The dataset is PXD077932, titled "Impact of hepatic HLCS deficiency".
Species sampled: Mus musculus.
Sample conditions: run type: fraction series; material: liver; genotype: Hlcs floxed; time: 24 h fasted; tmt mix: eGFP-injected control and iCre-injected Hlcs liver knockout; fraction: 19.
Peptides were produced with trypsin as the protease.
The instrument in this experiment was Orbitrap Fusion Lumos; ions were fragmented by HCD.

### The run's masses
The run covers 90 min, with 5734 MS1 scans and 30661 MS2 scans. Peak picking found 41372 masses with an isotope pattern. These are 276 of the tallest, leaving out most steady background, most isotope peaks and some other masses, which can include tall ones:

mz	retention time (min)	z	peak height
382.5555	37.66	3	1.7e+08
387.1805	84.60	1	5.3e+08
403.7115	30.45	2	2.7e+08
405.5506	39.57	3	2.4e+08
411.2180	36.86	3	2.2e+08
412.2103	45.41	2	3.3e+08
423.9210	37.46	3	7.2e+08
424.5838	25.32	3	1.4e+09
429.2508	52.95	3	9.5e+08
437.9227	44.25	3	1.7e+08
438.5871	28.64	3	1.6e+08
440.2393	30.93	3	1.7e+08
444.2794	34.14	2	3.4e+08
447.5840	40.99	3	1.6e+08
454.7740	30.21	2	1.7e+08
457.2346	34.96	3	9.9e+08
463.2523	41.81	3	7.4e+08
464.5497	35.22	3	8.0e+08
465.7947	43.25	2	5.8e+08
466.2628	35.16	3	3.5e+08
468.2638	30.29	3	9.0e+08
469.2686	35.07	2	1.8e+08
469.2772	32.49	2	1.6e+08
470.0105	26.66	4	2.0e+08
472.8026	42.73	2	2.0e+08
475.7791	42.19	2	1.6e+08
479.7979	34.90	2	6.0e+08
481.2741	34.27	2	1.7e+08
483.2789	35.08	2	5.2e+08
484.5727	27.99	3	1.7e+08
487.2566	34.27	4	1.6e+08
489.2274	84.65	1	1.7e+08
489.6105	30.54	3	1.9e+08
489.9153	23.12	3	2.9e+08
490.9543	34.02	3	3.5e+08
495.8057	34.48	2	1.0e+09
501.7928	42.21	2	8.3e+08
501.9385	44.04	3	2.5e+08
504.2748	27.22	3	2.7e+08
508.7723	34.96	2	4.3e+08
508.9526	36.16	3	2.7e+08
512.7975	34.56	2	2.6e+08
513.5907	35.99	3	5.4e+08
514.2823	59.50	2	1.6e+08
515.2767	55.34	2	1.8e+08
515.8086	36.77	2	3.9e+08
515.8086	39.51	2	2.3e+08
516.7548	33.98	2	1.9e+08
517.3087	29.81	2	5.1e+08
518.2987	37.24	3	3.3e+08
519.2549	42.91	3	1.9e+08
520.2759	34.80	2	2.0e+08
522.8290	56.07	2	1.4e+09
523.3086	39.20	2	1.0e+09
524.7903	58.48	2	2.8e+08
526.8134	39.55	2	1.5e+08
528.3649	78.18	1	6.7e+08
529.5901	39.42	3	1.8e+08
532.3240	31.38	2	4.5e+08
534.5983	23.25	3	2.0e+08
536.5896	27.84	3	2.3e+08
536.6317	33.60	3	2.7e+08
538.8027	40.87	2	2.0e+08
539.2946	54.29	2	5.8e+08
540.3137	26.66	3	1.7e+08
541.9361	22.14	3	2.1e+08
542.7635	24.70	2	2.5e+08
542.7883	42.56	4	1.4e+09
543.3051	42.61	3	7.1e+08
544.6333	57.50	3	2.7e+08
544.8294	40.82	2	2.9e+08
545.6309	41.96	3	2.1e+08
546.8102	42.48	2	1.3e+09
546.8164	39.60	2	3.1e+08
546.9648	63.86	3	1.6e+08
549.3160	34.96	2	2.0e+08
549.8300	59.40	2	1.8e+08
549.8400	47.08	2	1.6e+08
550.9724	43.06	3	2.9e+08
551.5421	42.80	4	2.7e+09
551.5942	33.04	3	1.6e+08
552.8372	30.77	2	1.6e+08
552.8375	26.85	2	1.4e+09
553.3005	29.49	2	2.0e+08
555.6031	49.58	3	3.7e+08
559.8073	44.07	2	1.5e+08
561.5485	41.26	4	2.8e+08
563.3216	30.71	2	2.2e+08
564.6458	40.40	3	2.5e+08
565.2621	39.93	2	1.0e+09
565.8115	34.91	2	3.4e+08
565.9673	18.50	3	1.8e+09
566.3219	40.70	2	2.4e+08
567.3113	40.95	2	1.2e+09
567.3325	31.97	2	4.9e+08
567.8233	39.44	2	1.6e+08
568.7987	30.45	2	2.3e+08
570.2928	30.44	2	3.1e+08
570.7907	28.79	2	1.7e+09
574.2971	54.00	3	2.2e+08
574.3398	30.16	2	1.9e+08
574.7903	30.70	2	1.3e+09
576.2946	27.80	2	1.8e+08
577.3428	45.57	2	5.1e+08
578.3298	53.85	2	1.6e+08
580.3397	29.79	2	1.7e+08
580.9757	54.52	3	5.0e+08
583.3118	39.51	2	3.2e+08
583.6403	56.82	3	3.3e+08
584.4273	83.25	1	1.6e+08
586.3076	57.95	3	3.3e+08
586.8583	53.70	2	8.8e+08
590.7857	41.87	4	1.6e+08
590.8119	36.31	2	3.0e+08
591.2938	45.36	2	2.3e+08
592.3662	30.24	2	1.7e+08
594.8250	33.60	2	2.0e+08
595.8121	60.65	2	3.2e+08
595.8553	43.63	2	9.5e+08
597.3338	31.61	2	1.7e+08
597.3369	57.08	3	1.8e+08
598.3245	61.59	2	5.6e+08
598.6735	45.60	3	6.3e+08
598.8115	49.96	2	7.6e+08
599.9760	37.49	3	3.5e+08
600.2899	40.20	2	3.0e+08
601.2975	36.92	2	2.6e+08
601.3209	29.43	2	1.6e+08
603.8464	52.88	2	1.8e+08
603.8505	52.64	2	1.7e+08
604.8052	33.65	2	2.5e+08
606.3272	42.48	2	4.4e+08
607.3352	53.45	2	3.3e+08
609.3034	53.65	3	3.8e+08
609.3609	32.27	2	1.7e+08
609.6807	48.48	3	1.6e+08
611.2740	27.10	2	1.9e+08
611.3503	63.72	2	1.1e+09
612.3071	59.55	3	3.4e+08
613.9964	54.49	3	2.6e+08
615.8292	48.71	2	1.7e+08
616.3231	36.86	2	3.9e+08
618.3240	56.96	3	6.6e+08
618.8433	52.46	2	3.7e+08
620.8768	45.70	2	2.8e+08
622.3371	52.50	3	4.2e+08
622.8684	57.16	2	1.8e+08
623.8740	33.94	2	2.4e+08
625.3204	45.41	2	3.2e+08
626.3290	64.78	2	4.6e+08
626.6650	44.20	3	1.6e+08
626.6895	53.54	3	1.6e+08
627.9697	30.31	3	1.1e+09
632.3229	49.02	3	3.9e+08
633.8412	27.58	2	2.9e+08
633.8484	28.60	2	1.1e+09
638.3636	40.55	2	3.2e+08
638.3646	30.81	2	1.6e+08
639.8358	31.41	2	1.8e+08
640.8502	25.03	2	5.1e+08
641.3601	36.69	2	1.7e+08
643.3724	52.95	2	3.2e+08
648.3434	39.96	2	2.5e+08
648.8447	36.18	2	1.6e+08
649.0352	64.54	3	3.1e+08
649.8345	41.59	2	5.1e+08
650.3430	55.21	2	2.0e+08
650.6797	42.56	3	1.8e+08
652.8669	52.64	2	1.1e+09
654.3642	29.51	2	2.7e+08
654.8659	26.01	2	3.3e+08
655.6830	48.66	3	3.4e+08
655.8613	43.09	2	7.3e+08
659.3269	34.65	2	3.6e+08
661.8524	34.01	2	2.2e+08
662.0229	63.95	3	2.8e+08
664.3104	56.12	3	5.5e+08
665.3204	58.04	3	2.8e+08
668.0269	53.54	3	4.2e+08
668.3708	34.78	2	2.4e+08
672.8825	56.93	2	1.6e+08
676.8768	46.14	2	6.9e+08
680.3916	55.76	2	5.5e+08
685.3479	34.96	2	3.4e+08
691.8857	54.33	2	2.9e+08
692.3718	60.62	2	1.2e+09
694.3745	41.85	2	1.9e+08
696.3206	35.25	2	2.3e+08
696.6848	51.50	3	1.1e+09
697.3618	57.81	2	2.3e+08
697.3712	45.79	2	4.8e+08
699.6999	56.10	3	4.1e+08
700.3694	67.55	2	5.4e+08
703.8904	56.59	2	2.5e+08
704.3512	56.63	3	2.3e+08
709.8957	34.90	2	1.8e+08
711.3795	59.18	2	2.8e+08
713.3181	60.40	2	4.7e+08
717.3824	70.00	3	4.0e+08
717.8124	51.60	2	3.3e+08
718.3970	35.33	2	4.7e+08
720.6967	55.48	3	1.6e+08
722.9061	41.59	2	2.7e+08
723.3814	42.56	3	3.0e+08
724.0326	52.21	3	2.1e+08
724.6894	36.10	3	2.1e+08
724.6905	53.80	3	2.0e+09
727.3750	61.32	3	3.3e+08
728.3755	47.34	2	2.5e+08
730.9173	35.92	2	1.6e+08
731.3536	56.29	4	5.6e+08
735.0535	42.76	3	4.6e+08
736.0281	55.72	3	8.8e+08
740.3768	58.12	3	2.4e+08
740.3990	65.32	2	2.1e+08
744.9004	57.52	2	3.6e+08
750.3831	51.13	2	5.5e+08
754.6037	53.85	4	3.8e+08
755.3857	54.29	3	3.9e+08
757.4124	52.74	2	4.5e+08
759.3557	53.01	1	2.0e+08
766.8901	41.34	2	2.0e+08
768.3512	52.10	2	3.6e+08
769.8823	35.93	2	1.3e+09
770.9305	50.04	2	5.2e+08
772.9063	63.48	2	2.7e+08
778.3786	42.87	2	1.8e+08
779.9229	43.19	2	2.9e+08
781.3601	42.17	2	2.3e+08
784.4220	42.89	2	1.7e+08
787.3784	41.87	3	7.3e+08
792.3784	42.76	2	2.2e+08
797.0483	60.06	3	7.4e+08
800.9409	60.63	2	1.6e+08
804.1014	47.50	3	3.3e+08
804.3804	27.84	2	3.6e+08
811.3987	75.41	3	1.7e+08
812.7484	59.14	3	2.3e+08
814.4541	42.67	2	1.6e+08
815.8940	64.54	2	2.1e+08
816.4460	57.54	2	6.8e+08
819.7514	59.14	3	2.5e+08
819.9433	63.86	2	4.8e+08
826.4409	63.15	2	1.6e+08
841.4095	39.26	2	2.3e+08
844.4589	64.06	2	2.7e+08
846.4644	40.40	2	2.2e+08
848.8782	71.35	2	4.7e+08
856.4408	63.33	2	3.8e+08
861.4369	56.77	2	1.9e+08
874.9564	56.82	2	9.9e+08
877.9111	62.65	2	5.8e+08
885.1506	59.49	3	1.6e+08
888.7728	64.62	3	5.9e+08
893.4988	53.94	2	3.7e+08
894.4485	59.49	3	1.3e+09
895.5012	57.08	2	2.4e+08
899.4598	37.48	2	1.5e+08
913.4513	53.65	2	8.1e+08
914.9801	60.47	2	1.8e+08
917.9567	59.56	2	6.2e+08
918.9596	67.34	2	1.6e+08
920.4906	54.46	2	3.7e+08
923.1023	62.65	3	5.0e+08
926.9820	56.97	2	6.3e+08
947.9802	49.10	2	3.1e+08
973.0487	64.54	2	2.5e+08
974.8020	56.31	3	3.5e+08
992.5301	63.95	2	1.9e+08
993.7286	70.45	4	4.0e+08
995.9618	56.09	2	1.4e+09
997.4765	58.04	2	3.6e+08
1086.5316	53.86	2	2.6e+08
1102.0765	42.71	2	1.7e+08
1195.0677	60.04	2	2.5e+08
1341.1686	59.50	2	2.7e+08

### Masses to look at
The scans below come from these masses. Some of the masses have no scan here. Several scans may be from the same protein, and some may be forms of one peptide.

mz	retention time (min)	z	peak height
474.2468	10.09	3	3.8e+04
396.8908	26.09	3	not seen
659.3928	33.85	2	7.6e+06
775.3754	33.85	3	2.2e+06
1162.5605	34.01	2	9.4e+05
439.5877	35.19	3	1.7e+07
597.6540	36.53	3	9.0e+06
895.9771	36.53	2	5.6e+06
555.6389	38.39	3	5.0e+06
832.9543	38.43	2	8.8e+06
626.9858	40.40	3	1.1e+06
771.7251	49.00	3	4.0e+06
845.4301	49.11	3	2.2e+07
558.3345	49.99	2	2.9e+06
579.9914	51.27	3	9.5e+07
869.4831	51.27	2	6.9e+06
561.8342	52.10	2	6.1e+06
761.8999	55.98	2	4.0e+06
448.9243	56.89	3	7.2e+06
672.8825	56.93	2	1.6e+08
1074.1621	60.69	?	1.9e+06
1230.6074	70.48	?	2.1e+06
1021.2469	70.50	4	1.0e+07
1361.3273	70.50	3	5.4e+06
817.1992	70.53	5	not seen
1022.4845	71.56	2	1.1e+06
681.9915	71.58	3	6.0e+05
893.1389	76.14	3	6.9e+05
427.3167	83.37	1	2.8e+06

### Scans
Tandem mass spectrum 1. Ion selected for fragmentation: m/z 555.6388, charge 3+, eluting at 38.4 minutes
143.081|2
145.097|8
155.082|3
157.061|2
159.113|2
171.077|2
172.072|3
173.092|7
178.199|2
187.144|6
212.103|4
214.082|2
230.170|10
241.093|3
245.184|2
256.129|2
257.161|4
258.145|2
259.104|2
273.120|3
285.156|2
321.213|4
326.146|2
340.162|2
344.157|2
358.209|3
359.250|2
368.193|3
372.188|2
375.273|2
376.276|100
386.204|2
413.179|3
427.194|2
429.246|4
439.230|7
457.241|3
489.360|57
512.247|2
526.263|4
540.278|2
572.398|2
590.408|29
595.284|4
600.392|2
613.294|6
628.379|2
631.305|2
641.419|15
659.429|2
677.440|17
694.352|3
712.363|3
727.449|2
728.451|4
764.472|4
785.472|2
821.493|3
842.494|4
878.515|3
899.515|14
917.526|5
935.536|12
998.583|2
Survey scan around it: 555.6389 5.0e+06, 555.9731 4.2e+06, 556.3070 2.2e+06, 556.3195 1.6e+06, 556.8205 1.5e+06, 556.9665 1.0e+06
Assignment: ATGGGLSSVGGGSSTIK(tmt)
Match confidence: 99%
Runners-up: n/a
From: Keratin, type II cytoskeletal 6B (KRT6B, P04259, Homo sapiens) (or a close relative), a common contaminant
Ion assignments:
y1	376.276
y2	489.360
y3	590.408
y4	677.440
y8	935.536
whole tag	230.170
a2	145.097
b6-H2O	439.230
b2	173.092
b8-H2O	613.294
y8-H2O	917.526
y5	764.472
a6	429.246
b7-H2O	526.263
b3-H2O	212.103
b6	457.241
b2-H2O	155.082
b9-H2O	712.363
y6	821.493
y7	878.515
internal-TGGG	273.120
internal-GGG	172.072
internal-GGGS	259.104
internal-GGGL	285.156
b5	344.157
y4-H2O	659.429
y2²⁺	245.184
b5-H2O	326.146
b8	631.305
y3-H2O	572.398
internal-GLS	258.145
y1-NH3	359.250

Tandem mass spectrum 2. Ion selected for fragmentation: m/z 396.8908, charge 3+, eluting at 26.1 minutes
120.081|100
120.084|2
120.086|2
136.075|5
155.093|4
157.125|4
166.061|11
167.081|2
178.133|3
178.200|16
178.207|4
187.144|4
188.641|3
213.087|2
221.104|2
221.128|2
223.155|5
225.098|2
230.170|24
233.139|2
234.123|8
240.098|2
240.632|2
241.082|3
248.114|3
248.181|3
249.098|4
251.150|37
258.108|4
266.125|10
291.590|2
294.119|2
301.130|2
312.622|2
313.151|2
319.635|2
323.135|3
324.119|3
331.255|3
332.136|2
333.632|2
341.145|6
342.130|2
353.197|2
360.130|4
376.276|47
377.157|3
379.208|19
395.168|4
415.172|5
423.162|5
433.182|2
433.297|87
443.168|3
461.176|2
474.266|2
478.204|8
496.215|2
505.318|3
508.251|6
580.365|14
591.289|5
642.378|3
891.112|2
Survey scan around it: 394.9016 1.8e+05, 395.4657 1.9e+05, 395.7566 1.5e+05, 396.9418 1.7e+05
Assignment: IHQETFGK(tmt)
Match confidence: 99%
Runners-up: n/a
From: Splicing factor 3B subunit 3 (Sf3b3, Q921M3)
Ion assignments:
F immonium	120.081
y2	433.297
y1	376.276
b2	251.150
whole tag	230.170
b3	379.208
y3	580.365
internal-HQ	266.125
b4	508.251
a2	223.155
b5-H2O	591.289
internal-HQE	395.168
internal-QE	258.108
internal-HQE-H2O	377.157
y1²⁺	188.641
b2-H2O	233.139
internal-QE-H2O	240.098
internal-HQET	496.215

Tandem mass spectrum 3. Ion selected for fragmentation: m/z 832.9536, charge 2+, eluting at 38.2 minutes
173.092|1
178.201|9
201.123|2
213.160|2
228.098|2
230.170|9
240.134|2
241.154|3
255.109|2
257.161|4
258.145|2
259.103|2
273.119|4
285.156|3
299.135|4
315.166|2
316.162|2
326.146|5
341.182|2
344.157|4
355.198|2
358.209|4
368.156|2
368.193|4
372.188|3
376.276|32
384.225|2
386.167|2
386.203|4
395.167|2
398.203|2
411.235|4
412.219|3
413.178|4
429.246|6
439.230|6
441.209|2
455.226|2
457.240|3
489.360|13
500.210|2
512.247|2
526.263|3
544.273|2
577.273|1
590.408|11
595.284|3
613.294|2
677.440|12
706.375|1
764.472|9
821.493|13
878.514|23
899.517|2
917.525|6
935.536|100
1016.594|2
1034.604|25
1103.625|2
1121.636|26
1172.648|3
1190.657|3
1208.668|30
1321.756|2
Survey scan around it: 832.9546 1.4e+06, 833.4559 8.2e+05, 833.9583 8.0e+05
The same neutral mass as scan 1, at another charge and at about the same time. Recurring here: scan 1's y1, y2, y3, y4, y5, y6, y7 and y8.
Assignment: ATGGGLSSVGGGSSTIK(tmt)
Match confidence: 99%
Runners-up: n/a
From: Keratin, type II cytoskeletal 6B (KRT6B, P04259, Homo sapiens) (or a close relative), a common contaminant
Ion assignments:
y8	935.536
y1	376.276
y11	1208.668
y10	1121.636
y9	1034.604
y7	878.514
y2	489.360
y6	821.493
y4	677.440
y3	590.408
whole tag	230.170
y5	764.472
a6	429.246
b6-H2O	439.230
y8-H2O	917.525
b5-H2O	326.146
b5	344.157
internal-TGGG	273.119
y11-H2O	1190.657
b7-H2O	526.263
b6	457.240
internal-GGGL	285.156
internal-GLS	258.145
y10-H2O	1103.625
y12	1321.756
a5	316.162
internal-GGGS	259.103
y9-H2O	1016.594
b8-H2O	613.294
internal-LS	201.123
internal-GLS-H2O	240.134
internal-GGLS	315.166
b7	544.273
b2	173.092

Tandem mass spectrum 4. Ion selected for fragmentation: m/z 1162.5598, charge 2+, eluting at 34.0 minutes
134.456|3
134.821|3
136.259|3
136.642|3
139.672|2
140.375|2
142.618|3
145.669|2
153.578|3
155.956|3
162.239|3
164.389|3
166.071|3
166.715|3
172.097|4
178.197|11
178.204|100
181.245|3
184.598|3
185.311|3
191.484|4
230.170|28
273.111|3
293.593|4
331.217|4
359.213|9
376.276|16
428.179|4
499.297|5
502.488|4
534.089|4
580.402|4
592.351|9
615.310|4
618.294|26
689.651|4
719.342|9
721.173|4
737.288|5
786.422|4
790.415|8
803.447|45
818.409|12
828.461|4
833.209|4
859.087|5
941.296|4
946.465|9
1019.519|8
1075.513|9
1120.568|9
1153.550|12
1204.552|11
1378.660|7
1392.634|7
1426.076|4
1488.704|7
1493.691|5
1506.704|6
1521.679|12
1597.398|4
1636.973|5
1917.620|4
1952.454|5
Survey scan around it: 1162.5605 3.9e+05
Assignment: (tmt)-ESGDTVQEETSEPNSEK(tmt)
Match confidence: 99%
Runners-up: n/a
From: p21-activated protein kinase-interacting protein 1 (Pak1ip1, Q9DCE5)
Ion assignments:
y5	803.447
whole tag	230.170
b4	618.294
y1	376.276
b6	818.409
b12	1521.679
precursor-H2O²⁺	1153.550
b9	1204.552
b7	946.465
y8	1120.568
b8	1075.513
y3	592.351
b5	719.342
b1	359.213
y7	1019.519
a6	790.415
y10	1378.660
y11-H2O	1488.704
b11	1392.634
y11	1506.704
a12	1493.691
a1	331.217
internal-SEPN	428.179
y5-NH3	786.422

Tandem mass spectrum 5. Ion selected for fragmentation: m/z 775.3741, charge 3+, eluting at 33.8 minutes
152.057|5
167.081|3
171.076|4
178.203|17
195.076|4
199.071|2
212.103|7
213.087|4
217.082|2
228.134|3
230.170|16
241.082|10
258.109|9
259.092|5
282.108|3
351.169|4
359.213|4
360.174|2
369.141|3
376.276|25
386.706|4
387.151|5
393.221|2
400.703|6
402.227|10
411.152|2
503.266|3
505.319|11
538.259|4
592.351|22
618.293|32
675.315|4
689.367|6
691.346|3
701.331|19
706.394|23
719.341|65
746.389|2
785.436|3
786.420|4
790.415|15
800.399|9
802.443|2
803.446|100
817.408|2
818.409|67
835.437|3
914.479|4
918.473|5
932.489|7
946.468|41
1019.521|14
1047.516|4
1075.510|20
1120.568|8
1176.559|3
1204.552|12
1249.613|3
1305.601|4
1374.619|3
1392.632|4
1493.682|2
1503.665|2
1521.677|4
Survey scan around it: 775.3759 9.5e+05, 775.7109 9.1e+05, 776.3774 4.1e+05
The same neutral mass as scan 4, at another charge and at about the same time. The peaks in common include that scan's b9, b11, b12, y1, y3, y5, y7 and y8.
Assignment: (tmt)-ESGDTVQEETSEPNSEK(tmt)
Match confidence: 99%
Runners-up: n/a
From: p21-activated protein kinase-interacting protein 1 (Pak1ip1, Q9DCE5)
Ion assignments:
y5	803.446
b6	818.409
b5	719.341
b7	946.468
b4	618.293
y1	376.276
y4	706.394
y3	592.351
b8	1075.510
b5-H2O	701.331
whole tag	230.170
a6	790.415
y7	1019.521
b9	1204.552
y2	505.319
internal-EE-H2O	241.082
y5²⁺	402.227
internal-QE	258.109
b6-H2O	800.399
y8	1120.568
y6	932.489
internal-PN	212.103
y4-NH3	689.367
a7	918.473
internal-EE	259.092
internal-QEE	387.151
b12	1521.677
y5-NH3	786.420
a8	1047.516
b1	359.213
y6-H2O	914.479
b10	1305.601
b11	1392.632
b3	503.266
a5	691.346
b11-H2O	1374.619
internal-QEE-H2O	369.141
a9	1176.559
internal-VQ	228.134
y5-H2O	785.436
y9	1249.613
internal-DT-H2O	199.071
b12-H2O	1503.665
y5-H2O²⁺	393.221
a12	1493.682
internal-DT	217.082

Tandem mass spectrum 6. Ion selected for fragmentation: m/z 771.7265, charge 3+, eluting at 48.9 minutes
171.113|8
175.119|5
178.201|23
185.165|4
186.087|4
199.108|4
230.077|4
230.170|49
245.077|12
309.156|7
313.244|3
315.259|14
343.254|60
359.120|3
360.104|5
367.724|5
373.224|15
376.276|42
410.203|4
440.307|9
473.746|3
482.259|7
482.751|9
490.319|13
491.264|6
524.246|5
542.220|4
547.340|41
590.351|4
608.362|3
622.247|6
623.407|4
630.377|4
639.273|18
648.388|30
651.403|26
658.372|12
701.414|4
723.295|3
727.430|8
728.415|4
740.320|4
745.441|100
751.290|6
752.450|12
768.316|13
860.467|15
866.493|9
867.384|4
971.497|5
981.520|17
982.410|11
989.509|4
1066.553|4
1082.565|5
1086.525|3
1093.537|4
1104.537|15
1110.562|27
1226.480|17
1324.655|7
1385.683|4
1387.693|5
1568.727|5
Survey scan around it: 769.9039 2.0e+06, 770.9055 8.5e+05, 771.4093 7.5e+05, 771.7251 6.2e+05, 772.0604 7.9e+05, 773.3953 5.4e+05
Assignment: (tmt)-LPPNTNDEVDEDPTGNK(tmt)
Match confidence: 99%
Runners-up: n/a
From: Splicing factor 3B subunit 3 (Sf3b3, Q921M3)
Ion assignments:
y5	745.441
b1	343.254
whole tag	230.170
y1	376.276
y3	547.340
y4	648.388
b8	1110.562
b4	651.403
internal-PPNTND	639.273
b7	981.520
y5²⁺	373.224
y8	1104.537
y6	860.467
a1	315.259
y2	490.319
b5	752.450
internal-DE	245.077
b2	440.307
b6	866.493
y5-H2O	727.430
internal-PT-CO	171.113
b10	1324.655
internal-PPN	309.156
a8	1082.565
internal-DED	360.104
y7-H2O	971.497
b12	1568.727
internal-PPNTN	524.246
a4	623.407
y5-NH3	728.415
internal-PPNT	410.203
b8-NH3	1093.537
y4-H2O	630.377
y7	989.509
internal-PNTND	542.220
internal-PT	199.108
internal-ND	230.077
internal-NDE	359.120
y8-H2O	1086.525

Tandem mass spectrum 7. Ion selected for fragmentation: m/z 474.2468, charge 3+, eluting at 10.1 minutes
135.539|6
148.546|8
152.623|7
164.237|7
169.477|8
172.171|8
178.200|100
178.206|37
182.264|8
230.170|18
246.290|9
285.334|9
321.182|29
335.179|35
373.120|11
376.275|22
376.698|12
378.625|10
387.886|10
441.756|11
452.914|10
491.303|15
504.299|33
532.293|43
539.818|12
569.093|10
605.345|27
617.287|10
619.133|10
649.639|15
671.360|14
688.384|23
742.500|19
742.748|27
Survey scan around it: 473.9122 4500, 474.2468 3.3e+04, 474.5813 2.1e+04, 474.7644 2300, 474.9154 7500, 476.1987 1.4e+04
Assignment: (tmt)-GSGTHM(ox)NDK(tmt)
Match confidence: 99%
Runners-up: n/a
From: Basigin (Bsg, P18572)
Ion assignments:
b4	532.293
b5²⁺	335.179
a4	504.299
y3	605.345
y4-CH4SO	688.384
y1	376.275
whole tag	230.170
y2	491.303
y4²⁺	376.698
precursor-CH4SO³⁺	452.914

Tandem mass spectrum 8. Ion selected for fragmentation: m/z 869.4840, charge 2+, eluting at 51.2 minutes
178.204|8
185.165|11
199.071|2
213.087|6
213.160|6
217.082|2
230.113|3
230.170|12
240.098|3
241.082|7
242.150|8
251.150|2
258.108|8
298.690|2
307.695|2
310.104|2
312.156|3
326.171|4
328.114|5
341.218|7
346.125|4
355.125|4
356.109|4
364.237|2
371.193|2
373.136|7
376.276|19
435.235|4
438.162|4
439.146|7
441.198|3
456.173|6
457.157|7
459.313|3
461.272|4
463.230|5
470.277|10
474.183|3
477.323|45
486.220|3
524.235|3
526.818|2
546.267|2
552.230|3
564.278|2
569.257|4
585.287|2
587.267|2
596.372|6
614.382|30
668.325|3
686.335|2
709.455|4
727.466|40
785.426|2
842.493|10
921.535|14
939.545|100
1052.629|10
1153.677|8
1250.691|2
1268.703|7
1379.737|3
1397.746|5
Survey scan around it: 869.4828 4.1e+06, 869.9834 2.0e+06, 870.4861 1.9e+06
Assignment: VLQEDTLPDLHTK(tmt)
Match confidence: 99%
Runners-up: n/a
From: Basigin (Bsg, P18572)
Ion assignments:
y6	939.545
y2	477.323
y4	727.466
y3	614.382
y1	376.276
y6-H2O	921.535
whole tag	230.170
a2	185.165
y7	1052.629
y6²⁺	470.277
y5	842.493
y8	1153.677
internal-LQ	242.150
internal-QE	258.108
internal-QED	373.136
y9	1268.703
b3	341.218
b2	213.160
y3-H2O	596.372
internal-PD	213.087
internal-EDT-H2O	328.114
y10	1397.746
internal-PDLH	463.230
internal-LPD	326.171
internal-QED-H2O	355.125
y6-H2O²⁺	461.272
y4-H2O	709.455
internal-EDT	346.125
y10-H2O	1379.737
y2-H2O	459.313
internal-QEDT	474.183
b6-H2O	668.325
internal-LQED	486.220
internal-QE-CO	230.113
internal-QE-H2O	240.098
internal-LQE	371.193
internal-LH	251.150
y7²⁺	526.818
internal-PDLHT	564.278
b6	686.335
internal-DT	217.082
internal-DT-H2O	199.071
b5	585.287
y9-H2O	1250.691

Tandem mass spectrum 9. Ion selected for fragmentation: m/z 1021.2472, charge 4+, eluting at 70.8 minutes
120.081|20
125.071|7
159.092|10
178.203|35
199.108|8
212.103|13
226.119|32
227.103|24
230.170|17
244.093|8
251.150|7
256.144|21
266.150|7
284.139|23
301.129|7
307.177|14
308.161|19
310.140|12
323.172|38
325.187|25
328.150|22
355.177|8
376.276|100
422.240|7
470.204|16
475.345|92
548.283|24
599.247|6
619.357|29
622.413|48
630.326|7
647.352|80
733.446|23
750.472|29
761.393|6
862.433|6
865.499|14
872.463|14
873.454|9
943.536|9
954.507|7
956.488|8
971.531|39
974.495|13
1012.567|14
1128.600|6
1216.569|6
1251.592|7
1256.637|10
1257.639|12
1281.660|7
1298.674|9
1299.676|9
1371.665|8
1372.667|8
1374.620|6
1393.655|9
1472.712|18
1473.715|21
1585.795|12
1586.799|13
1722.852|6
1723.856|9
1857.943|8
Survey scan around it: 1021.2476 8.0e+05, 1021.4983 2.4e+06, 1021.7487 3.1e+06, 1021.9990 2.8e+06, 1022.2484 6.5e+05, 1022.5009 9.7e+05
Assignment: NPLPPQPQVPETPWADEGGSVYHLTDEDFDQFVK(tmt)
Match confidence: 99%
Runners-up: n/a
From: Protein disulfide-isomerase A5 (Pdia5, Q921X9)
Ion assignments:
y1	376.276
y2	475.345
b6	647.352
y3	622.413
b9	971.531
internal-PPQ	323.172
internal-PQ	226.119
a6	619.357
y4	750.472
b3	325.187
internal-PPQPQ	548.283
internal-PE	227.103
internal-PW	284.139
y4-NH3	733.446
internal-PET	328.150
y10 iso1	1473.715
internal-PW-CO	256.144
F immonium	120.081
b3-NH3	308.161
y10	1472.712
whole tag	230.170
internal-PWAD	470.204
y6	1012.567
y5	865.499
b8	872.463
b3-H2O	307.177
b2	212.103
y11 iso1	1586.799
y8 iso1	1257.639
internal-PET-H2O	310.140
y11	1585.795
y8	1256.637
W immonium	159.092
b12 iso1	1299.676
b12	1298.674
y12 iso1	1723.856
a9	943.536
y9 iso1	1372.667
y9	1371.665
internal-TP	199.108
internal-DQ	244.093
internal-PWA	355.177
internal-HL	251.150
internal-YH	301.129
b4	422.240
b9-NH3	954.507
b6-NH3	630.326
b12-NH3	1281.660
internal-PWADE	599.247
y12	1722.852

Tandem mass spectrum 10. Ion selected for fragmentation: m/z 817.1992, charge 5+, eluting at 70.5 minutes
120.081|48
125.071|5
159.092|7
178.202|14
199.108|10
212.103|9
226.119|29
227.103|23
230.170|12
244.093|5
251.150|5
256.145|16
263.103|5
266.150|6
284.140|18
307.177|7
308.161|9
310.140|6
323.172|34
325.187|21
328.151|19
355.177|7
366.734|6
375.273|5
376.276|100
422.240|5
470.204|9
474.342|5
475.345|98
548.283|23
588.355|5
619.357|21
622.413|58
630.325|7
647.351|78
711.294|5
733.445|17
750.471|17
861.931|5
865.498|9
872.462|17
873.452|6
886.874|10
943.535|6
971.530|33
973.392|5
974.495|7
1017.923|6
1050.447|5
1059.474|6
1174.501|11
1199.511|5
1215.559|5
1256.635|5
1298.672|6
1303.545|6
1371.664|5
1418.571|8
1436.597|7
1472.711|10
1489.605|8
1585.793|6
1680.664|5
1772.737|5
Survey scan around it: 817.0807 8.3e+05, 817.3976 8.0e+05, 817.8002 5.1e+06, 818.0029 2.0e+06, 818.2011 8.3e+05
Same neutral mass as scan 9, at another charge and at about the same time. Recurring here: scan 9's y2, y3, y4, y5, y8, y9, y10 and y11.
Assignment: NPLPPQPQVPETPWADEGGSVYHLTDEDFDQFVK(tmt)
Match confidence: 99%
Runners-up: n/a
From: Protein disulfide-isomerase A5 (Pdia5, Q921X9)
Ion assignments:
y1	376.276
y2	475.345
b6	647.351
y3	622.413
F immonium	120.081
internal-PPQ	323.172
b9	971.530
internal-PQ	226.119
internal-PPQPQ	548.283
internal-PE	227.103
b3	325.187
a6	619.357
internal-PET	328.151
internal-PW	284.140
y4-NH3	733.445
b8	872.462
y4	750.471
internal-PW-CO	256.145
whole tag	230.170
internal-TP	199.108
y10	1472.711
internal-PWAD	470.204
y5	865.498
b2	212.103
b3-NH3	308.161
internal-PWA	355.177
W immonium	159.092
b3-H2O	307.177
b6-NH3	630.325
a9	943.535
b12	1298.672
y11	1585.793
internal-PET-H2O	310.140
y8	1256.635
internal-DF	263.103
internal-DQ	244.093
b4	422.240
y9	1371.664
y19²⁺	1215.559
internal-HL	251.150
y12²⁺	861.931

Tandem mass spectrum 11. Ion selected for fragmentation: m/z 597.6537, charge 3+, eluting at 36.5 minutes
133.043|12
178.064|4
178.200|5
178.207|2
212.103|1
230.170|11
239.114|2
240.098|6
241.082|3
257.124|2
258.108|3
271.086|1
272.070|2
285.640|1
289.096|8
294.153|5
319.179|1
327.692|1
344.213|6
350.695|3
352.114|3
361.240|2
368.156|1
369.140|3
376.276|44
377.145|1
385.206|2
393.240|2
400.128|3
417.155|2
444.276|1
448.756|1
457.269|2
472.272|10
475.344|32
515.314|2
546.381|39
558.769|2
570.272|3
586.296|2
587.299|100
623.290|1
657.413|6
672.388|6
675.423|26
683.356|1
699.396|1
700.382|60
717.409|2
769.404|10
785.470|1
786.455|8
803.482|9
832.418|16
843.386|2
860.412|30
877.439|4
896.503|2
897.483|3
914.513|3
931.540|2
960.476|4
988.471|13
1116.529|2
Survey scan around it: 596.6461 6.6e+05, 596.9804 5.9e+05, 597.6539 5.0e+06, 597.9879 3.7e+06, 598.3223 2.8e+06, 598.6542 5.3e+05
Assignment: (tmt)-NQDLC(cam)QQEAVK(tmt)
Match confidence: 99%
Runners-up: n/a
From: Protein disulfide-isomerase A5 (Pdia5, Q921X9)
Ion assignments:
b3	587.299
b4	700.382
y1	376.276
y3	546.381
y2	475.344
b5	860.412
y4	675.423
a5	832.418
b6	988.471
C(cam) immonium	133.043
whole tag	230.170
b2	472.272
y5	803.482
internal-C(cam)Q	289.096
y5-NH3	786.455
internal-QE-H2O	240.098
y4-H2O	657.413
a4	672.388
b1	344.213
a6	960.476
b3-NH3	570.272
internal-QE	258.108
y6-NH3	914.513
y6	931.540
internal-C(cam)QQ	417.155
internal-QQ	257.124
y5-H2O²⁺	393.240
y6-H2O²⁺	457.269
b7	1116.529
b5-NH3	843.386
a2	444.276
b4-NH3	683.356
y5-H2O	785.470

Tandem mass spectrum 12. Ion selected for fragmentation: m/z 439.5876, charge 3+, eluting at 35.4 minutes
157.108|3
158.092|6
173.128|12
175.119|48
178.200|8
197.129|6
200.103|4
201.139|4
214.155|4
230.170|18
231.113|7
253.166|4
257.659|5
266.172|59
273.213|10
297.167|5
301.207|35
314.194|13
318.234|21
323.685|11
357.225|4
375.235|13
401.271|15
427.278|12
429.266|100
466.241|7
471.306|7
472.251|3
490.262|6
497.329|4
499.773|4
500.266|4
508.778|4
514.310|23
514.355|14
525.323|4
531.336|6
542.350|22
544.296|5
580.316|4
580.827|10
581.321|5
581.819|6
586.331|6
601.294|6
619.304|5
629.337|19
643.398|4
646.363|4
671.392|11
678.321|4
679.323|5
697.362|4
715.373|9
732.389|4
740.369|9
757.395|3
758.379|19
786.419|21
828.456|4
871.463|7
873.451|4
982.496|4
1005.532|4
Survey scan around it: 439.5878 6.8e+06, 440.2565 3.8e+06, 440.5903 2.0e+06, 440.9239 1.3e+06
Assignment: (tmt)-AQIEDSLRR
Match confidence: 99%
Runners-up: n/a
From: Coiled-coil domain-containing protein 124 (Ccdc124, Q9D8X2)
Ion assignments:
b2	429.266
y4²⁺	266.172
y1	175.119
b1	301.207
y4-NH3	514.310
b3	542.350
b5	786.419
y5-NH3	629.337
y6-NH3	758.379
whole tag	230.170
a2	401.271
a3	514.355
y2-NH3	314.194
y3-NH3	427.278
y5²⁺	323.685
b4	671.392
a1	273.213
y7-NH3	871.463
y4	531.336
y1-NH3	158.092
y4-NH3²⁺	257.659
y8-H2O²⁺	499.773
y8-NH3²⁺	500.266
internal-SLR	357.225
b6	873.451
a4	643.398
b3-NH3	525.323
y5	646.363
y8²⁺	508.778
y6-H2O	757.395
internal-DSLR	472.251
y1-H2O	157.108

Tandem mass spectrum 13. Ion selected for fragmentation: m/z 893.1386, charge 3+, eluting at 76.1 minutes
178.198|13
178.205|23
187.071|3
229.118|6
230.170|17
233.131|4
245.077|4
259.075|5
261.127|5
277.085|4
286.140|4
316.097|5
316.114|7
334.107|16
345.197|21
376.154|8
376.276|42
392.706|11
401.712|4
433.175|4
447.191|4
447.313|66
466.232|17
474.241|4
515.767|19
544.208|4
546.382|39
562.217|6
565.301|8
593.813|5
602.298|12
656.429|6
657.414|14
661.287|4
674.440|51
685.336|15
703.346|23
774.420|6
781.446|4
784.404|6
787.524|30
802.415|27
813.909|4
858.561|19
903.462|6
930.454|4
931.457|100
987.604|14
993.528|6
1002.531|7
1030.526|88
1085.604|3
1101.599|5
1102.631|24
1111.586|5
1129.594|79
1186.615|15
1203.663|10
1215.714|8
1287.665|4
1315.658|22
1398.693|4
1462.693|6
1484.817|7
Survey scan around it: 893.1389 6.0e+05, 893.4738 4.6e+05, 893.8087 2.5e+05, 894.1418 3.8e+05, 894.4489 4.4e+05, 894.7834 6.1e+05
Assignment: (tmt)-N(deam)EGATVEVVGEM(ox)LDEAIQVAK(tmt)
Match confidence: 99%
Runners-up: n/a
From: L-serine dehydratase/L-threonine deaminase (Sds, Q8VBT2)
Ion assignments:
b7	931.457
b8	1030.526
b9	1129.594
y2	447.313
y4	674.440
y1	376.276
y3	546.382
y5	787.524
b6	802.415
y8	1102.631
b5	703.346
b11	1315.658
b1	345.197
y6	858.561
whole tag	230.170
internal-GEM(ox)	334.107
b5-H2O	685.336
b10	1186.615
y4-NH3	657.414
y7	987.604
b4	602.298
y9	1215.714
internal-M(ox)LD	376.154
y12-CH4SO	1484.817
a8	1002.531
internal-DEA	316.114
b6-H2O	784.404
y4-H2O	656.429
a7	903.462
b12	1462.693
a6	774.420
internal-VE	229.118
internal-GEM(ox)-H2O	316.097
internal-EM(ox)-H2O	259.075
a9	1101.599
b9-H2O	1111.586
internal-M(ox)L	261.127
internal-DE	245.077
b2	474.241
internal-VGE	286.140
a11	1287.665
internal-GEM(ox)L	447.191
b12-CH4SO	1398.693
internal-EM(ox)	277.085
internal-M(ox)L-CO	233.131
internal-VGEM(ox)	433.175
internal-EG	187.071
y8-NH3	1085.604

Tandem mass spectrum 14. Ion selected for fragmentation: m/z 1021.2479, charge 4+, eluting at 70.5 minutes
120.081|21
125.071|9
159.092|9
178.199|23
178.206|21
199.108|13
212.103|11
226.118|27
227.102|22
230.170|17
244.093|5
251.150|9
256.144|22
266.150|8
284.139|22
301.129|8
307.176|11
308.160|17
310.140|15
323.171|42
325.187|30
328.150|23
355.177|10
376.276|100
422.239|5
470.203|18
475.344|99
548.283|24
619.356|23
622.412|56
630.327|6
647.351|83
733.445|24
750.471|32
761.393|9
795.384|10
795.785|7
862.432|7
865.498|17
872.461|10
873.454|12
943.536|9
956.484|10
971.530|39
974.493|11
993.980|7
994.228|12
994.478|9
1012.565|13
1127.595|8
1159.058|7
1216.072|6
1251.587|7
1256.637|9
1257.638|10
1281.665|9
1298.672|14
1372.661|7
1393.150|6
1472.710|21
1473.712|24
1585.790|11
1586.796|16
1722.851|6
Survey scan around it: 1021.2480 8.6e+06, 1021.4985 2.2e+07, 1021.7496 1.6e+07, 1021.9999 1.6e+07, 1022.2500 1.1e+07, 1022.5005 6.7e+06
The same precursor as scan 9 and at about the same time. The peaks in common include that scan's y3, y4, y5, y6, y8, y10, y11 and y12.
Assignment: NPLPPQPQVPETPWADEGGSVYHLTDEDFDQFVK(tmt)
Match confidence: 99%
Runners-up: n/a
From: Protein disulfide-isomerase A5 (Pdia5, Q921X9)
Ion assignments:
y1	376.276
y2	475.344
b6	647.351
y3	622.412
internal-PPQ	323.171
b9	971.530
y4	750.471
b3	325.187
internal-PQ	226.118
y10 iso1	1473.712
y4-NH3	733.445
internal-PPQPQ	548.283
a6	619.356
internal-PET	328.150
internal-PE	227.102
internal-PW	284.139
internal-PW-CO	256.144
F immonium	120.081
y10	1472.710
internal-PWAD	470.203
b3-NH3	308.160
y5	865.498
whole tag	230.170
y11 iso1	1586.796
internal-PET-H2O	310.140
b12	1298.672
y6	1012.565
internal-TP	199.108
b3-H2O	307.176
b2	212.103
y11	1585.790
internal-PWA	355.177
b8	872.461
y8 iso1	1257.638
W immonium	159.092
a9	943.536
internal-HL	251.150
y8	1256.637
internal-YH	301.129
y7	1127.595
y12	1722.851
b6-NH3	630.327
internal-DQ	244.093
b4	422.239

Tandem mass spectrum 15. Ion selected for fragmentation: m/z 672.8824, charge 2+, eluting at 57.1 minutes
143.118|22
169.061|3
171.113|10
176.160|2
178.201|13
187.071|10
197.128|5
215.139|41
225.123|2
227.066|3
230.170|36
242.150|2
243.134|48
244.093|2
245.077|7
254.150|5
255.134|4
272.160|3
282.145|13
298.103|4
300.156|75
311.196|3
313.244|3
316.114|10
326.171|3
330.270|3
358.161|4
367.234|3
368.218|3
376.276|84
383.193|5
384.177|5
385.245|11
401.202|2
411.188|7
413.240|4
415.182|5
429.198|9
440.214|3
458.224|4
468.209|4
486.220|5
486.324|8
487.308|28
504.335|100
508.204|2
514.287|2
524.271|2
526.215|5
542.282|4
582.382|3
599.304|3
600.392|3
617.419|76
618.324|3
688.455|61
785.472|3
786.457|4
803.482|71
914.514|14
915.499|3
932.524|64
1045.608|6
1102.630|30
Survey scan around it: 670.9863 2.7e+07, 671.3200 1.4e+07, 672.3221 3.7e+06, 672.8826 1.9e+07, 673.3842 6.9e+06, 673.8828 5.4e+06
Assignment: LEGLEDALQK(tmt)
Match confidence: 99%
Runners-up: n/a
From: Keratin, type II cytoskeletal 6B (KRT6B, P04259, Homo sapiens) (or a close relative), a common contaminant
Ion assignments:
y2	504.335
y1	376.276
y3	617.419
b3	300.156
y5	803.482
y6	932.524
y4	688.455
b2	243.134
a2	215.139
whole tag	230.170
y8	1102.630
y2-NH3	487.308
internal-GL-CO	143.118
y6-H2O	914.514
b3-H2O	282.145
a4	385.245
internal-EG	187.071
internal-GL	171.113
internal-EDA	316.114
internal-EGLE	429.198
y2-H2O	486.324
internal-ED	245.077
y7	1045.608
internal-GLED	415.182
internal-LED	358.161
y5-NH3	786.457
b5	542.282
b4	413.240
internal-EDA-H2O	298.103
y6-NH3	915.499
y5-H2O	785.472
internal-ED-H2O	227.066
a3	272.160
internal-EG-H2O	169.061
y3-NH3	600.392
a5	514.287
internal-LQ	242.150
b2-H2O	225.123
b5-H2O	524.271

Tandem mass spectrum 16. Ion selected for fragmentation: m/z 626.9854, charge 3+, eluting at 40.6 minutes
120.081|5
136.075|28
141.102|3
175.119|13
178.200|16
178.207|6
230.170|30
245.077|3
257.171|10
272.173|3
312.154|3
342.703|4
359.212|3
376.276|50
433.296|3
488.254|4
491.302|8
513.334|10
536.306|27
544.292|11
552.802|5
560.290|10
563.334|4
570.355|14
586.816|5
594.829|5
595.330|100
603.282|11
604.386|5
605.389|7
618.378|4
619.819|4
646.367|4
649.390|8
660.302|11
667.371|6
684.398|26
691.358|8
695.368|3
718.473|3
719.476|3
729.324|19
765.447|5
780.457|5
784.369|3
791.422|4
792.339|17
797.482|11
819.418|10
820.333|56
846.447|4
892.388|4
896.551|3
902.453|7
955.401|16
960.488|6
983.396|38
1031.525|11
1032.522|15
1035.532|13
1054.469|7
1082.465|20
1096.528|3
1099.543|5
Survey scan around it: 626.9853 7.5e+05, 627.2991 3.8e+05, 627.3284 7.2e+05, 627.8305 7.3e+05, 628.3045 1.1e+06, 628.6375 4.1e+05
Assignment: (tmt)-EEDGC(cam)YVINGHK(tmt)
Match confidence: 99%
Runners-up: n/a
From: Acyl-CoA dehydrogenase family member 10 (Acad10, Q8K370)
Ion assignments:
b5	820.333
y1	376.276
b6	983.396
whole tag	230.170
Y immonium	136.075
y4	684.398
b7	1082.465
a5	792.339
a6	955.401
y3	570.355
b3	603.282
b4	660.302
y5	797.482
y2	513.334
y2²⁺	257.171
a7	1054.469
y4-NH3	667.371
y5-NH3	780.457
b2	488.254
y4²⁺	342.703
y6	896.551
internal-ED	245.077
b1	359.212

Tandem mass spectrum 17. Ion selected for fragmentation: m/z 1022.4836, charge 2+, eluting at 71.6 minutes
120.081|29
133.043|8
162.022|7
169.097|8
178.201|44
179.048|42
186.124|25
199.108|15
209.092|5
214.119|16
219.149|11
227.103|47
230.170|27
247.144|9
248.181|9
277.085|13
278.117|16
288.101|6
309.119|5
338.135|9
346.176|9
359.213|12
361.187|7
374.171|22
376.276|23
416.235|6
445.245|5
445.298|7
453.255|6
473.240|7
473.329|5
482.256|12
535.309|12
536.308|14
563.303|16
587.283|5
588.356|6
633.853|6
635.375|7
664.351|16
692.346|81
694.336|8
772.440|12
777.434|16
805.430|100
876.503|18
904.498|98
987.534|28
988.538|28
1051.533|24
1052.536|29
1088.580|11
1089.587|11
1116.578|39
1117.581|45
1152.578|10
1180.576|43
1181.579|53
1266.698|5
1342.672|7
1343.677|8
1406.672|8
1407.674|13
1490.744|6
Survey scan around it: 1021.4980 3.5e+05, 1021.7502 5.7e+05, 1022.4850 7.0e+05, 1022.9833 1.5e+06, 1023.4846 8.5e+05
Assignment: (tmt)-EGFELVM(ox)EPEFVNVC(cam)
Match confidence: 99%
Runners-up: n/a
From: Cysteine sulfinic acid decarboxylase (Csad, Q9DBE0)
Ion assignments:
b5	805.430
b6	904.498
b4	692.346
b8 iso1	1181.579
b8-CH4SO iso1	1117.581
b8	1180.576
y1	179.048
b8-CH4SO	1116.578
b7 iso1	1052.536
F immonium	120.081
b7-CH4SO iso1	988.538
b7-CH4SO	987.534
whole tag	230.170
b7	1051.533
internal-PEF	374.171
a6	876.503
b3	563.303
a5	777.434
a4	664.351
y2	278.117
a3	535.309
b1	359.213
a8	1152.578
b10-CH4SO iso1	1343.677
b10	1406.672
C(cam) immonium	133.043
internal-FVN	361.187
b10-CH4SO	1342.672
internal-PEFV	473.240
b2	416.235
internal-PEFVN	587.283

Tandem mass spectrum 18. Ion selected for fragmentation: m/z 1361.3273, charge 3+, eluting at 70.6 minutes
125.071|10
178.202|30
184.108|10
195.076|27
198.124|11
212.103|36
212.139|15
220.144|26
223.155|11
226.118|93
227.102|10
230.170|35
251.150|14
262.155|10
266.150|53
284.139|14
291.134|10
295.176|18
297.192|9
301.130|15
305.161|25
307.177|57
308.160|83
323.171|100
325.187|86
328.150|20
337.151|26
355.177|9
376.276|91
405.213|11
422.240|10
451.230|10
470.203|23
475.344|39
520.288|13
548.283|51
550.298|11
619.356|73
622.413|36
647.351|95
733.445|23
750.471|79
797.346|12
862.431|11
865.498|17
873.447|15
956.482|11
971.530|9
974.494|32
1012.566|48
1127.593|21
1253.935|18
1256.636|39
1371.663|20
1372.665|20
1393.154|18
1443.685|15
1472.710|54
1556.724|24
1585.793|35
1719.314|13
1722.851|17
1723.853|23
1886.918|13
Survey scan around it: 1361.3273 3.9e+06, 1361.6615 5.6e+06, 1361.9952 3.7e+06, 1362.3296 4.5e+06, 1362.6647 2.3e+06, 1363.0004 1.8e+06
Same neutral mass as scan 9, at another charge and at about the same time. Recurring here: scan 9's y4, y5, y6, y8, y9, y10, y11 and y12.
Assignment: NPLPPQPQVPETPWADEGGSVYHLTDEDFDQFVK(tmt)
Match confidence: 99%
Runners-up: n/a
From: Protein disulfide-isomerase A5 (Pdia5, Q921X9)
Ion assignments:
internal-PPQ	323.171
b6	647.351
internal-PQ	226.118
y1	376.276
b3	325.187
b3-NH3	308.160
y4	750.471
a6	619.356
b3-H2O	307.177
y10	1472.710
internal-PPQPQ	548.283
y6	1012.566
y8	1256.636
y2	475.344
b2	212.103
y3	622.413
y11	1585.793
whole tag	230.170
b2-NH3	195.076
internal-PWAD	470.203
y4-NH3	733.445
y12 iso1	1723.853
y7	1127.593
y9	1371.663
y9 iso1	1372.665
internal-PET	328.150
y5	865.498
y12	1722.851
internal-YH	301.130
internal-PW	284.139
internal-HL	251.150
internal-HL-CO	223.155
internal-PQ-CO	198.124
b4-NH3	405.213
internal-PQPQV	550.298
a2	184.108
internal-PQPQ	451.230
b4	422.240
internal-PE	227.102
internal-PWA	355.177
a3	297.192
b9	971.530

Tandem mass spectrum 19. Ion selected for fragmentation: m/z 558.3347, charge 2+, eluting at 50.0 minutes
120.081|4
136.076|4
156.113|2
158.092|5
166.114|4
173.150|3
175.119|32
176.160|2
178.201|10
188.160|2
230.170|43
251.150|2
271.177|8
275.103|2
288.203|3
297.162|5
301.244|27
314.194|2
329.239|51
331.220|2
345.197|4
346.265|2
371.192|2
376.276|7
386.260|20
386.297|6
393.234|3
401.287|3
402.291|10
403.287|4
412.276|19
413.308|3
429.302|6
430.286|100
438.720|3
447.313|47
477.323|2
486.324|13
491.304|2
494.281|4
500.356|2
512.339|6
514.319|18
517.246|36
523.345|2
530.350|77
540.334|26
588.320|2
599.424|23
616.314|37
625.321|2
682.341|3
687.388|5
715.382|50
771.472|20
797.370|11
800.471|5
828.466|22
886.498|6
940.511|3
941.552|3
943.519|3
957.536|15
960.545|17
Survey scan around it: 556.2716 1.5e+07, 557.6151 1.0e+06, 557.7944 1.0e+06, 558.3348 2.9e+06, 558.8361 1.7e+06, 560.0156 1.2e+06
Assignment: (tmt)-DGDVVILR
Match confidence: 99%
Runners-up: n/a
From: Protein DDI1 homolog 2 (Ddi2, A2ADY9)
Ion assignments:
b5	715.382
whole tag	230.170
b4	616.314
b3	517.246
y1	175.119
y5	599.424
b6	828.466
y7	771.472
y2-NH3	271.177
a5	687.388
a6	800.471
y1-NH3	158.092
b1	345.197
y3	401.287
b7	941.552
y2	288.203
y4	500.356
internal-GDVV	371.192
a4	588.320

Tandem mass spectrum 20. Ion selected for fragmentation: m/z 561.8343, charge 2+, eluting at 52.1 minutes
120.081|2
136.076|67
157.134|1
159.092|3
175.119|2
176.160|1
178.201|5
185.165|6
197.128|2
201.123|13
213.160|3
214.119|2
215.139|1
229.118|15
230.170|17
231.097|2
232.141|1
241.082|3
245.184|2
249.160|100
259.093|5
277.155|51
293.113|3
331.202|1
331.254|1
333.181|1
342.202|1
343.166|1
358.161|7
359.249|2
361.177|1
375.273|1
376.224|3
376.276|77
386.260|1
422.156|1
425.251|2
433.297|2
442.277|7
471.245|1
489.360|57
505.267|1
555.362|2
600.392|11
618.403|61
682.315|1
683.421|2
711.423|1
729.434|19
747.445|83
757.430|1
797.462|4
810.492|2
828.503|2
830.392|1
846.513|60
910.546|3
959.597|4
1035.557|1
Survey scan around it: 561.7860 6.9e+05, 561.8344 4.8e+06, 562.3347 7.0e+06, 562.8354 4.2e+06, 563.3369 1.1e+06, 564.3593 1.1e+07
Assignment: YLVEEIK(tmt)
Match confidence: 99%
Runners-up: n/a
From: Cysteine sulfinic acid decarboxylase (Csad, Q9DBE0)
Ion assignments:
a2	249.160
y4	747.445
y1	376.276
Y immonium	136.076
y3	618.403
y5	846.513
y2	489.360
b2	277.155
y4-H2O	729.434
whole tag	230.170
internal-VE	229.118
internal-VE-CO	201.123
y3-H2O	600.392
internal-VEE	358.161
internal-LV-CO	185.165
internal-EE	259.093
y6	959.597
internal-LV	213.160
b3	376.224
internal-EE-H2O	241.082
y5-H2O	828.503
internal-EE-CO	231.097
y1-NH3	359.249
internal-LVEE	471.245
b4	505.267
internal-LVE	342.202

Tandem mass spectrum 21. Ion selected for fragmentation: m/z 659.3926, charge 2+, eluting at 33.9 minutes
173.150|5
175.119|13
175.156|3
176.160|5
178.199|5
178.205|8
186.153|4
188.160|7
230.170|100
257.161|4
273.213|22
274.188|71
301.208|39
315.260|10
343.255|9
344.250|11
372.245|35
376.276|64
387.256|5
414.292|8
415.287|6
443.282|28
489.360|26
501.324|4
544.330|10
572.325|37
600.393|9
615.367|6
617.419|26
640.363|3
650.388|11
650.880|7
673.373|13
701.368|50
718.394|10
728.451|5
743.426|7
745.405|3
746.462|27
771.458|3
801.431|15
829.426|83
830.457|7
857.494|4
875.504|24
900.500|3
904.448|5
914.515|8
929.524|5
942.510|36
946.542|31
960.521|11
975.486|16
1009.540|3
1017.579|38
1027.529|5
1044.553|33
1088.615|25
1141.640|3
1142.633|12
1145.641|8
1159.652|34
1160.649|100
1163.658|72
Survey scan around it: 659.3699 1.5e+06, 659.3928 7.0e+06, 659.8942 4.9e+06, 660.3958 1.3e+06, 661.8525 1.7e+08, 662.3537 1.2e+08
Assignment: (tmt)-AAAEEQIK(tmt)
Match confidence: 99%
Runners-up: n/a
From: Importin-9 (Ipo9, Q91YE6)
Ion assignments:
whole tag	230.170
b6	829.426
y1	376.276
b5	701.368
b1	301.208
y7	1017.579
b4	572.325
b7	942.510
b2	372.245
y6	946.542
b3	443.282
y4	746.462
y3	617.419
y2	489.360
y5	875.504
a1	273.213
a6	801.431
a5	673.373
a2	344.250
precursor-H2O²⁺	650.388
a4	544.330
y3-NH3	600.393
a7	914.515
precursor-NH3²⁺	650.880
a3	415.287
y4-H2O	728.451
y6-NH3	929.524
y5-H2O	857.494

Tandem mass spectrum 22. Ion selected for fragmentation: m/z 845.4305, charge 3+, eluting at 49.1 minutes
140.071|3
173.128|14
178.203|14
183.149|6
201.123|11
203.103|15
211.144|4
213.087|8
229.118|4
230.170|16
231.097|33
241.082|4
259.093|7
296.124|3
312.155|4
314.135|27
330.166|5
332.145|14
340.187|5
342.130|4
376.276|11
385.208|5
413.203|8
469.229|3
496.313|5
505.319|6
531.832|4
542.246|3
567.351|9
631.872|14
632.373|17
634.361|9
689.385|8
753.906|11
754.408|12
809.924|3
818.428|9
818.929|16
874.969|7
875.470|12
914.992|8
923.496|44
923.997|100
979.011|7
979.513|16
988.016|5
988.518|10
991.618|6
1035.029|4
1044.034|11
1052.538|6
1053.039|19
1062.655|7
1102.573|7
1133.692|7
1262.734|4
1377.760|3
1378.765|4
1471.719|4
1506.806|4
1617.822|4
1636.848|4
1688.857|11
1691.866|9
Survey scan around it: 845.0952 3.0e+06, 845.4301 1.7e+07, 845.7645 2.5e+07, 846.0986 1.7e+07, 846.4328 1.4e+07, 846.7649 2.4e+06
Assignment: TETVEEPLEEDEAAK(tmt)EEK(tmt)
Match confidence: 99%
Runners-up: n/a
From: Endoplasmin (Hsp90b1, P08113)
Ion assignments:
y12²⁺	923.496
b2	231.097
b3-H2O	314.135
y7²⁺ iso1	632.373
y13-NH3²⁺	979.513
whole tag	230.170
y10²⁺ iso1	818.929
a2	203.103
y7²⁺	631.872
b3	332.145
internal-TV-CO	173.128
y9²⁺ iso1	754.408
y11²⁺ iso1	875.470
internal-TV	201.123
y1	376.276
y9²⁺	753.906
y14-NH3²⁺	1044.034
y13²⁺ iso1	988.518
y10²⁺	818.428
y6²⁺	567.351
y3	634.361
y8²⁺	689.385
b4-H2O	413.203
b2-H2O	213.087
internal-EE	259.093
y11²⁺	874.969
y6	1133.692
y5	1062.655
y13-H2O²⁺	979.011
internal-PL-CO	183.149
y2	505.319
y4	991.618
y14²⁺	1052.538
internal-EPL	340.187
y13²⁺	988.016
y4²⁺	496.313
internal-ETV	330.166
y7	1262.734
internal-VE	229.118
internal-PL	211.144
y5²⁺	531.832
y8 iso1	1378.765
internal-EE-H2O	241.082
y9	1506.806
internal-ETV-H2O	312.155
b5-H2O	542.246
internal-EEPL	469.229
y8	1377.760

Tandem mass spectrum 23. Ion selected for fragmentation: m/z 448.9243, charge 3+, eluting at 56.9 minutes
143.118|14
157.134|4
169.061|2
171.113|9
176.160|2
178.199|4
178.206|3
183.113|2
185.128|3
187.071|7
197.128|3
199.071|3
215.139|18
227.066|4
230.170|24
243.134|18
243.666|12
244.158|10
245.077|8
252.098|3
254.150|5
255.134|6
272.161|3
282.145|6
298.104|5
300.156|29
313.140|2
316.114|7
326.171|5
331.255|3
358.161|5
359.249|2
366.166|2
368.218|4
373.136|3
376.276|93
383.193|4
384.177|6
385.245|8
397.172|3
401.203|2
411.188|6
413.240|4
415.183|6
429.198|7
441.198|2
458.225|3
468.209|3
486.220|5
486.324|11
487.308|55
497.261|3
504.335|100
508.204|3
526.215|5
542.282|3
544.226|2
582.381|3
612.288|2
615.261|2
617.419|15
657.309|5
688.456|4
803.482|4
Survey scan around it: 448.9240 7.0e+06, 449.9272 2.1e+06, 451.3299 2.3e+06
Same neutral mass as scan 15, in a different charge state and at about the same time. Shared peaks include that scan's b3, b4, b5, y1, y2, y3, y4 and y5.
Assignment: LEGLEDALQK(tmt)
Match confidence: 99%
Runners-up: n/a
From: Keratin, type II cytoskeletal 6B (KRT6B, P04259, Homo sapiens) (or a close relative), a common contaminant
Ion assignments:
y2	504.335
y1	376.276
y2-NH3	487.308
b3	300.156
whole tag	230.170
b2	243.134
a2	215.139
y3	617.419
internal-GL-CO	143.118
y2-H2O	486.324
y2-NH3²⁺	244.158
internal-GL	171.113
internal-ED	245.077
a4	385.245
internal-EG	187.071
internal-EGLE	429.198
internal-EDA	316.114
internal-GLED	415.183
b3-H2O	282.145
b6	657.309
internal-LED	358.161
internal-EDA-H2O	298.104
y4	688.456
b4	413.240
internal-ED-H2O	227.066
internal-AL-CO	157.134
y8³⁺	368.218
y5	803.482
b5	542.282
internal-AL	185.128
a3	272.161
y1-NH3	359.249
internal-EG-H2O	169.061

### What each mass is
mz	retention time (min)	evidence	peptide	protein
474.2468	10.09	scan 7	(tmt)-GSGTHM(ox)NDK(tmt)	Bsg
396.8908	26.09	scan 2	IHQETFGK(tmt)	Sf3b3
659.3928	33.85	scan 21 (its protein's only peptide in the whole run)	(tmt)-AAAEEQIK(tmt)	Ipo9 (rests on one peptide)
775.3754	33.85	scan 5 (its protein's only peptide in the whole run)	(tmt)-ESGDTVQEETSEPNSEK(tmt)	Pak1ip1 (rests on one peptide)
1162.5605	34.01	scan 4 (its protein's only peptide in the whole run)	(tmt)-ESGDTVQEETSEPNSEK(tmt)	Pak1ip1 (rests on one peptide)
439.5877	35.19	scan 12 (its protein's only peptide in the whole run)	(tmt)-AQIEDSLRR	Ccdc124 (rests on one peptide)
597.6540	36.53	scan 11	(tmt)-NQDLC(cam)QQEAVK(tmt)	Pdia5
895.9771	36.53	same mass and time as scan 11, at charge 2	(tmt)-NQDLC(cam)QQEAVK(tmt)	Pdia5
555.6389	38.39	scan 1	ATGGGLSSVGGGSSTIK(tmt)	KRT6B of Homo sapiens (or a close relative), a contaminant
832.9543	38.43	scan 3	ATGGGLSSVGGGSSTIK(tmt)	KRT6B of Homo sapiens (or a close relative), a contaminant
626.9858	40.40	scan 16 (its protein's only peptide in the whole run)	(tmt)-EEDGC(cam)YVINGHK(tmt)	Acad10 (rests on one peptide)
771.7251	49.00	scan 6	(tmt)-LPPNTNDEVDEDPTGNK(tmt)	Sf3b3
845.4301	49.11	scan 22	TETVEEPLEEDEAAK(tmt)EEK(tmt)	Hsp90b1
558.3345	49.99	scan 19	(tmt)-DGDVVILR	Ddi2
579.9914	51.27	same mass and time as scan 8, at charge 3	VLQEDTLPDLHTK(tmt)	Bsg
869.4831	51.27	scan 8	VLQEDTLPDLHTK(tmt)	Bsg
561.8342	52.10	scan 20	YLVEEIK(tmt)	Csad
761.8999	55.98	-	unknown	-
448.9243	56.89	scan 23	LEGLEDALQK(tmt)	KRT6B of Homo sapiens (or a close relative), a contaminant
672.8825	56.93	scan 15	LEGLEDALQK(tmt)	KRT6B of Homo sapiens (or a close relative), a contaminant
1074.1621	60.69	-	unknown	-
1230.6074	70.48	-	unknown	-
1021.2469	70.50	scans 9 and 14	NPLPPQPQVPETPWADEGGSVYHLTDEDFDQFVK(tmt)	Pdia5
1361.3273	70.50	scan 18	NPLPPQPQVPETPWADEGGSVYHLTDEDFDQFVK(tmt)	Pdia5
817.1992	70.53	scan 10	NPLPPQPQVPETPWADEGGSVYHLTDEDFDQFVK(tmt)	Pdia5
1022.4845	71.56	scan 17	(tmt)-EGFELVM(ox)EPEFVNVC(cam)	Csad
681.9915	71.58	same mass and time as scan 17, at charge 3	(tmt)-EGFELVM(ox)EPEFVNVC(cam)	Csad
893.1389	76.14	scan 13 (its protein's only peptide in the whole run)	(tmt)-N(deam)EGATVEVVGEM(ox)LDEAIQVAK(tmt)	Sds (rests on one peptide)
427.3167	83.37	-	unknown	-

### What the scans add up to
- Scans 1, 3, 15 and 23: 2 peptides of Keratin, type II cytoskeletal 6B (KRT6B, P04259, Homo sapiens), a common contaminant. These scans cover residues 427-436 and 534-550 of its 564 residues. 1 of the peptides could also come from a close relative.
- Scans 2 and 6: 2 peptides of Splicing factor 3B subunit 3 (Sf3b3, Q921M3). These scans cover residues 102-109 and 1058-1074 of its 1217 residues.
- Scans 7 and 8: 2 peptides of Basigin (Bsg, P18572). These scans cover residues 177-189 and 371-379 of its 389 residues.
- Scans 9, 10, 11, 14 and 18: 2 peptides of Protein disulfide-isomerase A5 (Pdia5, Q921X9). These scans cover residues 256-289 and 459-469 of its 517 residues.
- Scans 17 and 20: 2 peptides of Cysteine sulfinic acid decarboxylase (Csad, Q9DBE0). These scans cover residues 390-396 and 399-413 of its 493 residues.